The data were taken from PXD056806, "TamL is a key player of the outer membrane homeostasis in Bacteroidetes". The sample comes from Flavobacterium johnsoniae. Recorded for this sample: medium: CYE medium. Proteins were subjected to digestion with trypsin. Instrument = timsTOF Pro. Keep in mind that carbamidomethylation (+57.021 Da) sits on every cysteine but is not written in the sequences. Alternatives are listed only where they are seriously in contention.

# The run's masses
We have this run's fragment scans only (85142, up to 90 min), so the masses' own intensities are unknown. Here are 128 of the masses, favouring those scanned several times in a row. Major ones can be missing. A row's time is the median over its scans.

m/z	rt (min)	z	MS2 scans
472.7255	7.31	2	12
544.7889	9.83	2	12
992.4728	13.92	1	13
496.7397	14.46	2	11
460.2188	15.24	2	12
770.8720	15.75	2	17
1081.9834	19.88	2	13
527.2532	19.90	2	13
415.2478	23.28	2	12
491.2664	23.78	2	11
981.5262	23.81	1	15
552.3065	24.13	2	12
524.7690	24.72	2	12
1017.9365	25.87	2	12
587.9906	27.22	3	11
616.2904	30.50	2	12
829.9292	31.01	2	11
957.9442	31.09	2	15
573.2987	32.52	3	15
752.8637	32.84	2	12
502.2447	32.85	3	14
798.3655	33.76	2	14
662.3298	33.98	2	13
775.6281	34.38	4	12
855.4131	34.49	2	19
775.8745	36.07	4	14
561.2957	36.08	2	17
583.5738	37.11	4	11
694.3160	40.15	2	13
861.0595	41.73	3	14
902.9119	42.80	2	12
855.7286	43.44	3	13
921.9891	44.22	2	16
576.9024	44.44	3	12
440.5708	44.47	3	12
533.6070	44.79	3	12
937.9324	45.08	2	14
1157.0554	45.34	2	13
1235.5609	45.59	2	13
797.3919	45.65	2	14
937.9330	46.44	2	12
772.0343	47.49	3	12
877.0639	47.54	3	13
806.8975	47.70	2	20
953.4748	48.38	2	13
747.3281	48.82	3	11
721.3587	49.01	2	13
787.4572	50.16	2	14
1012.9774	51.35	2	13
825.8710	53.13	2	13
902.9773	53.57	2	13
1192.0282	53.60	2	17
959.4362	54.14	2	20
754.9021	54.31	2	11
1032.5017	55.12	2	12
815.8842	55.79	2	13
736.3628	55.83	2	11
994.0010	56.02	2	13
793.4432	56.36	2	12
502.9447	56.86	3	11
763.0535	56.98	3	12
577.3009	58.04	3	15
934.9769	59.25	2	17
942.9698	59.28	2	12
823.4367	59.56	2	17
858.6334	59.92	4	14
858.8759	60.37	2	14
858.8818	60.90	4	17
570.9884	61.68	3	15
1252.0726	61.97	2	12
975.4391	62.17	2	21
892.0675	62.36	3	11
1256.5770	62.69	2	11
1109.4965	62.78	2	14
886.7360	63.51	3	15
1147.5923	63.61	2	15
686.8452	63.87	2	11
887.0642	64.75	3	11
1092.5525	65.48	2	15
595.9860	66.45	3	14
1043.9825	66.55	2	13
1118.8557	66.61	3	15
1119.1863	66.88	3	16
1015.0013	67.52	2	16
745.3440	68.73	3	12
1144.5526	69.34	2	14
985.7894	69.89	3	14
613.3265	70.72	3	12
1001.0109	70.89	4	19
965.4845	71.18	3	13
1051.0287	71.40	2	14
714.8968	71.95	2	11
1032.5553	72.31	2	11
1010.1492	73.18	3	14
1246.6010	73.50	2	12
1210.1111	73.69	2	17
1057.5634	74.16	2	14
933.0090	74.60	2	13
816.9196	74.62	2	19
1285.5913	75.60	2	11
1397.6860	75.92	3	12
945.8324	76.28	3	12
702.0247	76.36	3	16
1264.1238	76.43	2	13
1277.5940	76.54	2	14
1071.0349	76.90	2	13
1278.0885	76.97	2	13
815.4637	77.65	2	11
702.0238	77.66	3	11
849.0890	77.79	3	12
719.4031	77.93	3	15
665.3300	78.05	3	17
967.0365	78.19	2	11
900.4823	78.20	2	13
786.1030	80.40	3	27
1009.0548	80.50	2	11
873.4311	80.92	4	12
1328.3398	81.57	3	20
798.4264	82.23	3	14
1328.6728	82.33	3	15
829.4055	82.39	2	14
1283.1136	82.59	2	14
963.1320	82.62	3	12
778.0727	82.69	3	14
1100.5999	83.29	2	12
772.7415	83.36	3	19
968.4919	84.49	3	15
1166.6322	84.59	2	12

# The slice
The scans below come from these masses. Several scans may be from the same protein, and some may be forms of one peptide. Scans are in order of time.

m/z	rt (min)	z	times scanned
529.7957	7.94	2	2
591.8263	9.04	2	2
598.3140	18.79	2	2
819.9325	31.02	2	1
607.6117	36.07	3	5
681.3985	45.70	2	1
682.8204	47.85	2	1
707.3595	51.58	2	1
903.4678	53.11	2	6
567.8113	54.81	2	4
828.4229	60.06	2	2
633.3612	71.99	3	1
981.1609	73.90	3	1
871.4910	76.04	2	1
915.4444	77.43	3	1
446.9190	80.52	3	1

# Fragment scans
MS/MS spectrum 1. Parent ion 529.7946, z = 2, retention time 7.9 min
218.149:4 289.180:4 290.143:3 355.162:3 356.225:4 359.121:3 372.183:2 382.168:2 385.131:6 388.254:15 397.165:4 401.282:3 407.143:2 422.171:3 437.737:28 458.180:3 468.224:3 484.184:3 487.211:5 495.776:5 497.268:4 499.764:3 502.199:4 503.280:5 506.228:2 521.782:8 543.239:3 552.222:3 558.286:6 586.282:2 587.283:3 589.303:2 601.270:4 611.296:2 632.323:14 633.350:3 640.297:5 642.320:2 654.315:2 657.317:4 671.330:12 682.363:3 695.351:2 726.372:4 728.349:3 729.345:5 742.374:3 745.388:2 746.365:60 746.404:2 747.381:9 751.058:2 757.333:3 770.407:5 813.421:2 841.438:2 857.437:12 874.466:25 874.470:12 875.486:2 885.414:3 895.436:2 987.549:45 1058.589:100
First choice: ALKNEDVAAK
Certainty: 99%
Peaks accounted for: y2+ (218.149), int(LKN) (356.225), int(NED) (359.121), y4+ (388.254), y8++ (437.737), int(KNED) (487.211), y5+ (503.280), y6+ (632.323), b6+ (671.330), y7-H2O+ (728.349), y7-NH3+ (729.345), y7+ (746.365), b7+ (770.407), b8+ (841.438), y8-NH3+ (857.437), y8+ (874.466), y9+ (987.549)

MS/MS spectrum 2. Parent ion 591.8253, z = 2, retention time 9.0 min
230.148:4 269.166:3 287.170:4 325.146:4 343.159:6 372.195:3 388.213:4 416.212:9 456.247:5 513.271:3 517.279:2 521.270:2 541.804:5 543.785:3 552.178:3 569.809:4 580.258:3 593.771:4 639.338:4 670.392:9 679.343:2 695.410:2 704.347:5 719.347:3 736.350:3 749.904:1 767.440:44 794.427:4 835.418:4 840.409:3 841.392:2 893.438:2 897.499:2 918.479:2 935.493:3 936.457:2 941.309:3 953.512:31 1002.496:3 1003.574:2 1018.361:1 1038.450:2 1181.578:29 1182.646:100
First choice: TKGEPPIANQK
Certainty: 99%
Peaks accounted for: b2+ (230.148), b3-H2O+ (269.166), b3+ (287.170), y3-NH3+ (372.195), b4+ (416.212), b5+ (513.271), y6+ (670.392), y7+ (767.440), b8+ (794.427), y9-H2O+ (935.493), y9+ (953.512), p+ (1182.646)

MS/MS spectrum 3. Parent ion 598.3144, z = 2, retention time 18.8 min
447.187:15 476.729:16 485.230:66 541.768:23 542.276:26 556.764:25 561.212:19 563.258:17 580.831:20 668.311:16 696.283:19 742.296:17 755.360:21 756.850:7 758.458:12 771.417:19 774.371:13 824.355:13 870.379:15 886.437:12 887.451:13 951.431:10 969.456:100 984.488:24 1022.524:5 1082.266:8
First choice: IIVDSKDDYK
Certainty: 99%
Peaks accounted for: y8++ (485.230), y9++ (541.768), y5+ (668.311), y6+ (755.360), b7+ (771.417), y7+ (870.379), b8+ (886.437), y8-H2O+ (951.431), y8+ (969.456)

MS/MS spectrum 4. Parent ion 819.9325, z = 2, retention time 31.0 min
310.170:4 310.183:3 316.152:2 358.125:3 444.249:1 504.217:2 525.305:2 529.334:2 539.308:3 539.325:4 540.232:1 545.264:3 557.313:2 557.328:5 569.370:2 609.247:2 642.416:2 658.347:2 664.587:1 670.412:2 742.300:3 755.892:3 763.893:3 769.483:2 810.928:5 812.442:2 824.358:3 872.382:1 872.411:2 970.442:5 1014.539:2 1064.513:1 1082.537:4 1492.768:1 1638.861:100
First choice: ISDKIIVDSKDDYK
Certainty: 99%
Peaks accounted for: y2+ (310.170), b3+ (316.152), b4+ (444.249), a5+ (529.334), b5-H2O+ (539.325), y4+ (540.232), b5+ (557.328), a6+ (642.416), b6+ (670.412), b7+ (769.483), p-H2O++ (810.928), y9-H2O+ (1064.513), y9+ (1082.537), b13+ (1492.768), p+ (1638.861)

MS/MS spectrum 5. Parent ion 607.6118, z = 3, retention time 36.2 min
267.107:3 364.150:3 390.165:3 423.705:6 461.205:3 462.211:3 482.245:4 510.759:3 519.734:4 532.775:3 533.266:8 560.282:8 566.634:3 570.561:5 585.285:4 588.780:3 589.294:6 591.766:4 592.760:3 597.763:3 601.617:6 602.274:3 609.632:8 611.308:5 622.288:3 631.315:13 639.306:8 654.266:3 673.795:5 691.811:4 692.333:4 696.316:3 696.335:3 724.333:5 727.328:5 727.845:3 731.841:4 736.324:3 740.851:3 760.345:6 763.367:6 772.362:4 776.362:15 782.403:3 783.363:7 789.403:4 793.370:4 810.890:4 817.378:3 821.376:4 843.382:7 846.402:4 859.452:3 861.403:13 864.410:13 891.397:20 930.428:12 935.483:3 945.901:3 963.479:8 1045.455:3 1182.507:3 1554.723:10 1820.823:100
First choice: HETASIHDFSYGVSDR
Certainty: 99%
Peaks accounted for: b2+ (267.107), b9++ (519.734), y5+ (533.266), y10++ (591.766), p-H2O+++ (601.617), a6+ (611.308), b6+ (639.306), y12++ (691.811), y6+ (696.335), y13++ (727.328), b7+ (776.362), y7+ (783.363), b8+ (891.397), y8+ (930.428), y9+ (1045.455), y10+ (1182.507), y14+ (1554.723), p+ (1820.823)

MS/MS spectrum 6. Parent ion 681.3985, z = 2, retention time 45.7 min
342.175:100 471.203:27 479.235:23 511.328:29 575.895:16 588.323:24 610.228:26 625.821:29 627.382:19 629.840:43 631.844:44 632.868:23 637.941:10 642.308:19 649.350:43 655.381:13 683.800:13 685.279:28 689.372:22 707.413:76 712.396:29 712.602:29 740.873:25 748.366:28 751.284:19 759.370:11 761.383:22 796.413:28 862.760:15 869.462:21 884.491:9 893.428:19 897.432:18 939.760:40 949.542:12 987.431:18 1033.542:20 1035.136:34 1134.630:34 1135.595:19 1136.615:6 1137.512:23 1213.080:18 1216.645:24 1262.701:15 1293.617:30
First choice: VKNAEIGTAFLAK
Certainty: 90%
Peaks accounted for: a6+ (627.382), b6+ (655.381), y7+ (707.413), b7+ (712.396), b8-NH3+ (796.413), b9+ (884.491), y9+ (949.542), y11+ (1134.630), y12+ (1262.701)

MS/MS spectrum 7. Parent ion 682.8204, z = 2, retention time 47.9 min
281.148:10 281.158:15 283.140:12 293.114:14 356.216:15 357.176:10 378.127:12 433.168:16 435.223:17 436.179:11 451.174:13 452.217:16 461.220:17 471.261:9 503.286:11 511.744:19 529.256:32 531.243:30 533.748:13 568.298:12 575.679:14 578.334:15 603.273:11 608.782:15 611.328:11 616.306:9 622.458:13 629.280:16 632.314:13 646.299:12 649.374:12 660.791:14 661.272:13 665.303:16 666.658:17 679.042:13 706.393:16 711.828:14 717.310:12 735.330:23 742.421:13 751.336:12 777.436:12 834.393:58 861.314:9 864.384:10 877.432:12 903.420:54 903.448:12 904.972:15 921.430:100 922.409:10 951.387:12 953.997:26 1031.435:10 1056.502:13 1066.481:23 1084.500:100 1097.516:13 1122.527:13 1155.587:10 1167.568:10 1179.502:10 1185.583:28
First choice: ADGKYEAVSYVY
Certainty: 90%
Peaks accounted for: y2+ (281.148), b9-H2O++ (452.217), b9++ (461.220), y4+ (531.243), b10-H2O++ (533.748), b7-H2O+ (717.310), b7+ (735.330), b8+ (834.393), b9-H2O+ (903.420), b9+ (921.430), a10+ (1056.502), b10-H2O+ (1066.481), b10+ (1084.500)

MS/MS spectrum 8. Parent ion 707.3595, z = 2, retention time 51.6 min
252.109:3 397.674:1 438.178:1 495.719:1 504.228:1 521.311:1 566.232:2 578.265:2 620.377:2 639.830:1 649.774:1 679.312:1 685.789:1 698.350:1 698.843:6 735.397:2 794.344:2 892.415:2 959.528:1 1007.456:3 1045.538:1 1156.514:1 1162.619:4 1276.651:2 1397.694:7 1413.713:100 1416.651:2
First choice: HNGEQLDVNFIK
Certainty: 99%
Peaks accounted for: b2+ (252.109), b7++ (397.674), b4+ (438.178), b9-NH3++ (495.719), b9++ (504.228), y4+ (521.311), b5+ (566.232), y5+ (620.377), b6+ (679.312), p-H2O++ (698.350), p-NH3++ (698.843), y6+ (735.397), b7+ (794.344), y8-NH3+ (959.528), b9+ (1007.456), y10+ (1162.619), y11+ (1276.651), p+ (1413.713)

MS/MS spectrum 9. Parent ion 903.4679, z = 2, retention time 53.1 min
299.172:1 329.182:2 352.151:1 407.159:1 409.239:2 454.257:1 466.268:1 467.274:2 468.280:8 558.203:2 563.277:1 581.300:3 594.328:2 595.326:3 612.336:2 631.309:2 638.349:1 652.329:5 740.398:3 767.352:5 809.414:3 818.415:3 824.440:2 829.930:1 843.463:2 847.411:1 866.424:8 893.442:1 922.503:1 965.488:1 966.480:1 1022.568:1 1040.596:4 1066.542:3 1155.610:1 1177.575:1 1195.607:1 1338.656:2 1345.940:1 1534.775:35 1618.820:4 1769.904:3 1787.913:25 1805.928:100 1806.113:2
First choice: none found

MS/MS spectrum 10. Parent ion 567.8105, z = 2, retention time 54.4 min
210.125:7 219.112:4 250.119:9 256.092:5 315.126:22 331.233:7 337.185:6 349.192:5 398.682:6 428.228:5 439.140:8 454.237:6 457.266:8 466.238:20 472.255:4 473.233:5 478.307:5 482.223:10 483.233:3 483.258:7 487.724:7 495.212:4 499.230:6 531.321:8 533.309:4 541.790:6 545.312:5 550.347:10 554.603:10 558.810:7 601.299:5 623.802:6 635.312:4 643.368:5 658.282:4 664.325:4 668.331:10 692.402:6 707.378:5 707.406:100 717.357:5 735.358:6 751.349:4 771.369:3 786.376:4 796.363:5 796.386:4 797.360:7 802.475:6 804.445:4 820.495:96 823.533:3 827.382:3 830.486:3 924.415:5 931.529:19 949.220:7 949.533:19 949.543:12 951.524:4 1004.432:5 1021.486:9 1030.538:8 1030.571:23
First choice: NAEIGTAFLAK
Certainty: 99%
Peaks accounted for: int(AF) (219.112), b3+ (315.126), y3+ (331.233), y4+ (478.307), p-H2O++ (558.810), y7+ (707.406), b8-H2O+ (786.376), y8-H2O+ (802.475), y8+ (820.495), y9-H2O+ (931.529), y9+ (949.533)

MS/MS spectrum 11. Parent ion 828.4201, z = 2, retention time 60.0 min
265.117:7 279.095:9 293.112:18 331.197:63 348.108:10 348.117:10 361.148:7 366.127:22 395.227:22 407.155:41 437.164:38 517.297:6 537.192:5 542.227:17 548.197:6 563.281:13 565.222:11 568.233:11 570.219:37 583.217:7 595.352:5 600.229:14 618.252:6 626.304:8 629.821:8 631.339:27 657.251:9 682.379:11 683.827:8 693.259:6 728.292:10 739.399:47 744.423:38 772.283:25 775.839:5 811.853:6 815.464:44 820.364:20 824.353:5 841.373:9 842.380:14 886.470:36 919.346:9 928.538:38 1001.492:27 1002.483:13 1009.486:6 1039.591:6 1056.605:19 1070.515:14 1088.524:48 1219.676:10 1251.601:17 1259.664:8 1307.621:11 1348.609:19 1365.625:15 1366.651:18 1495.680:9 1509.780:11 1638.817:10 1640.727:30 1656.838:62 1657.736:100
First choice: YDSAYQLAINSVPSK
Certainty: 99%
Peaks accounted for: b2+ (279.095), y3+ (331.197), b3-H2O+ (348.117), b3+ (366.127), b4+ (437.164), y5+ (517.297), b5+ (600.229), y6+ (631.339), b6+ (728.292), y7+ (744.423), y8+ (815.464), b7-NH3+ (824.353), b7+ (841.373), y9+ (928.538), y10-NH3+ (1039.591), y10+ (1056.605), y11+ (1219.676), b12-H2O+ (1307.621)
Another precursor seems to contribute: YENYSDFGSTVTFK (2+), giving b2+ (293.112), y3+ (395.227), b3+ (407.155), b4+ (570.219), b5+ (657.251), y6+ (682.379), y7+ (739.399), b6+ (772.283), y8+ (886.470), b7+ (919.346), y9+ (1001.492), y10+ (1088.524), y12+ (1365.625)

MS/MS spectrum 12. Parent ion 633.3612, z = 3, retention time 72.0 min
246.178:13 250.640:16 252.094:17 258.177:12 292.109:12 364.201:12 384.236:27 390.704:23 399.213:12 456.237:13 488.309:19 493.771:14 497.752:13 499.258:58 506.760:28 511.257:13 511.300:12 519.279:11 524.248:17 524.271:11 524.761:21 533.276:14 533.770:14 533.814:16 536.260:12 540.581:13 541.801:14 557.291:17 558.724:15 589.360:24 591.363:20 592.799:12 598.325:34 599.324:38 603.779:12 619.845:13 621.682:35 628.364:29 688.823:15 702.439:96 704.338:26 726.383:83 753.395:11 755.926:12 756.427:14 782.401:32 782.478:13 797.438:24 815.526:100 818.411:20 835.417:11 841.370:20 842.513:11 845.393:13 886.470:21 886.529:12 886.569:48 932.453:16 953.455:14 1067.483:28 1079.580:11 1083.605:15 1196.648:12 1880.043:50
First choice: RQVDVQANTAILTELVK
Certainty: 99%
Peaks accounted for: y2+ (246.178), b3+ (384.236), b7-NH3++ (390.704), b7++ (399.213), b8++ (456.237), y4+ (488.309), b9-H2O++ (497.752), b4+ (499.258), b9++ (506.760), b10-H2O++ (533.276), b10-NH3++ (533.770), y5+ (589.360), b5+ (598.325), y6+ (702.439), b6+ (726.383), b7+ (797.438), y7+ (815.526), y8+ (886.569), b11+ (1196.648)

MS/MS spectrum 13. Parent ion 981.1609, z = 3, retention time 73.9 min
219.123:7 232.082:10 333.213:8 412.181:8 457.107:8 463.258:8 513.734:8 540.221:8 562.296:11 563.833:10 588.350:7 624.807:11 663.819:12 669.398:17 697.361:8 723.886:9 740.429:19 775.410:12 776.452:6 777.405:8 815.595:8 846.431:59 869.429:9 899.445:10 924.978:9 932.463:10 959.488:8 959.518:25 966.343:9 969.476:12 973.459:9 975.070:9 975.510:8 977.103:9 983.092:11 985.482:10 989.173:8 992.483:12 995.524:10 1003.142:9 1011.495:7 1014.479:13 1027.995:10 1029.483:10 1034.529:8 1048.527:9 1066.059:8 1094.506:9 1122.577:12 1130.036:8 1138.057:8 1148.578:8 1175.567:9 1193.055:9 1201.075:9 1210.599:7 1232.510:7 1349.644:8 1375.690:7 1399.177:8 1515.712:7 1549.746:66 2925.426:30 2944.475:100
First choice: ALDKLQAFIDNYPNSEYLAQANESVK
Certainty: 90%
Peaks accounted for: y3+ (333.213), b6+ (669.398), b7+ (740.429), y8+ (846.431), y9+ (959.518), y18++ (1027.995), b18++ (1048.527), y10+ (1122.577), y21++ (1201.075), b12-NH3+ (1375.690), y14+ (1549.746)

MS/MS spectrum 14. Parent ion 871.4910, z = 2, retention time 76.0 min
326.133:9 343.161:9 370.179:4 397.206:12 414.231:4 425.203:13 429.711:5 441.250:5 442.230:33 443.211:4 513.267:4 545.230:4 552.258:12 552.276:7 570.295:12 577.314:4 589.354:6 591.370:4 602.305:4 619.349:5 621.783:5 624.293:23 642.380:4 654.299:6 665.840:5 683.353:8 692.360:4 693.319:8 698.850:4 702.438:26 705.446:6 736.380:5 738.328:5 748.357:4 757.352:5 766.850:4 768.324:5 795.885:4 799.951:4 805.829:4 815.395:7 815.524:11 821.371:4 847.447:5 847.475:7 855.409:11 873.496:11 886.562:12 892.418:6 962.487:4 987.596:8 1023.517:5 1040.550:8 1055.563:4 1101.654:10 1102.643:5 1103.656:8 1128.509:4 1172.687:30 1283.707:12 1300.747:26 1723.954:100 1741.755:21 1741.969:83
Relative to scan 12, this peptide measures about 156.09 Da lighter. The peaks in common include that scan's y5+, y6+, y7+ and y8+. Moved by the same mass: scan 12's b4+ to 343.161 (b3+ here), b5+ to 442.230 (b4+ here), b6+ to 570.295 (b5+ here), b11+ to 1040.550 (b10+ here).
First choice: QVDVQANTAILTELVK
Certainty: 99%
Peaks accounted for: b3-NH3+ (326.133), b3+ (343.161), b4-NH3+ (425.203), b4+ (442.230), b5-H2O+ (552.276), b5+ (570.295), y5+ (589.354), b6-NH3+ (624.293), y6+ (702.438), y7+ (815.524), y8+ (886.562), b10-NH3+ (1023.517), b10+ (1040.550), y10+ (1101.654), y11+ (1172.687), y12-NH3+ (1283.707), y12+ (1300.747), p+ (1741.969)

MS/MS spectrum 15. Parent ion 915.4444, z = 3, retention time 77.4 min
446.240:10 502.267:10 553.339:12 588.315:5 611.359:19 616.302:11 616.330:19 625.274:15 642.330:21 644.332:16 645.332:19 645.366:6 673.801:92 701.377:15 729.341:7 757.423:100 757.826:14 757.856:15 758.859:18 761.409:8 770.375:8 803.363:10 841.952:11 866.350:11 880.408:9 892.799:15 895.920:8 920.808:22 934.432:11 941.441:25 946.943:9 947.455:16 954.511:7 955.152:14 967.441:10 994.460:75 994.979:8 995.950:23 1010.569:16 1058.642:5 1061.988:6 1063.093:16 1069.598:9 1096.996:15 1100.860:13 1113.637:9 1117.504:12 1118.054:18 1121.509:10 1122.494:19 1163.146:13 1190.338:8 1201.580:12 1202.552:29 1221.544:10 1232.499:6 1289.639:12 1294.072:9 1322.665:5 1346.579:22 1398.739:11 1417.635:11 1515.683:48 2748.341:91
First choice: TQLPLGFPVGGYPAPQGMYYCSVGGK
Certainty: 90%
Peaks accounted for: b5+ (553.339), int(PLGFPV) (611.359), y11++ (625.274), y12++ (673.801), b7+ (757.423), y14++ (757.856), y19++ (994.460), b10+ (1010.569), y23++ (1201.580), y11-NH3+ (1232.499), y12+ (1346.579), b14+ (1398.739), y13+ (1417.635)

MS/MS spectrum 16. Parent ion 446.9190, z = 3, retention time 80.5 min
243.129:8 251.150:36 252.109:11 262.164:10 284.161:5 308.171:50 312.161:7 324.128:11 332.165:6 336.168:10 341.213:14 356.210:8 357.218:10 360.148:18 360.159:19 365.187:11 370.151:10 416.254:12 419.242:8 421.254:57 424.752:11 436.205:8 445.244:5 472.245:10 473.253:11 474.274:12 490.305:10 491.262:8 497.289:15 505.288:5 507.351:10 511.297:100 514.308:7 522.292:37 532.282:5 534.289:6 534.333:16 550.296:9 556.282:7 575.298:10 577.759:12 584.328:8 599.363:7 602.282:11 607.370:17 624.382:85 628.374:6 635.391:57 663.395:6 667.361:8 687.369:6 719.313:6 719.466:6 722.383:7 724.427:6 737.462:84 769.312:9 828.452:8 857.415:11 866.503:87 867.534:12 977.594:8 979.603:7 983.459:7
First choice: MDILELLGHIGK
Certainty: 90%
Peaks accounted for: int(LGH) (308.171), a3+ (332.165), b3+ (360.159), int(LLGH) (421.254), y8-H2O++ (424.752), y9++ (490.305), y5+ (511.297), b5+ (602.282), y6+ (624.382), y7+ (737.462), b7+ (828.452), y8+ (866.503), y9+ (979.603)

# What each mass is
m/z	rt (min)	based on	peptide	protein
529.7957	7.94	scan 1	ALKNEDVAAK	Beta-barrel assembly machine subunit BamD (A0A1M5MAH7)
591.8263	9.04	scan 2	TKGEPPIANQK	Uncharacterized protein (A0A1M6PS44)
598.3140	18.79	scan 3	IIVDSKDDYK	Uncharacterized protein (A0A1M6PS44)
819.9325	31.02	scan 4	ISDKIIVDSKDDYK	Uncharacterized protein (A0A1M6PS44)
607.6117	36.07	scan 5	HETASIHDFSYGVSDR	Glutamine synthetase (A0A1M7BU56)
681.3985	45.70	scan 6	VKNAEIGTAFLAK	Peptidyl-prolyl cis-trans isomerase (A5FCZ3)
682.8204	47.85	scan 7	ADGKYEAVSYVY	Uncharacterized protein (A0A1M6PS44)
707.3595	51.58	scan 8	HNGEQLDVNFIK	Uncharacterized protein (A0A1M6PS44)
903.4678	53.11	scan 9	no label	-
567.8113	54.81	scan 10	NAEIGTAFLAK	Peptidyl-prolyl cis-trans isomerase (A5FCZ3)
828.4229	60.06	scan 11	YDSAYQLAINSVPSK	Beta-barrel assembly machine subunit BamD (A0A1M5MAH7)
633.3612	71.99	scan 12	RQVDVQANTAILTELVK	Lipopolysaccharide biosynthesis protein (A5FN30)
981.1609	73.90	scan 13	ALDKLQAFIDNYPNSEYLAQANESVK	Beta-barrel assembly machine subunit BamD (A0A1M5MAH7)
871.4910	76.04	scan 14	QVDVQANTAILTELVK	Lipopolysaccharide biosynthesis protein (A5FN30)
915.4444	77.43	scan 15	TQLPLGFPVGGYPAPQGMYYCSVGGK	Glutamine synthetase (A0A1M7BU56)
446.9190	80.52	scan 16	MDILELLGHIGK	Peptidyl-prolyl cis-trans isomerase (A5FCZ3)

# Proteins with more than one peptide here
- Scans 1, 11 and 13: 3 peptides of Beta-barrel assembly machine subunit BamD (SAMN05444388_104107, A0A1M5MAH7). These scans cover residues 23-32, 130-155 and 206-220 of its 264 residues.
- Scans 2, 3, 4, 7 and 8: 5 peptides of Uncharacterized protein (SAMN05444388_108190, A0A1M6PS44). These scans cover residues 26-37, 75-88, 114-124 and 148-159 of its 159 residues.
- Scans 5 and 15: 2 peptides of Glutamine synthetase (SAMN05444388_10591, A0A1M7BU56). These scans cover residues 120-145 and 278-293 of its 338 residues.
- Scans 6, 10 and 16: 3 peptides of Peptidyl-prolyl cis-trans isomerase (Fjoh_3911, A5FCZ3). These scans cover residues 1-12 and 81-93 of its 208 residues.
- Scans 12 and 14: 2 peptides of Lipopolysaccharide biosynthesis protein (Fjoh_0352, A5FN30). These scans cover residues 277-293 of its 357 residues.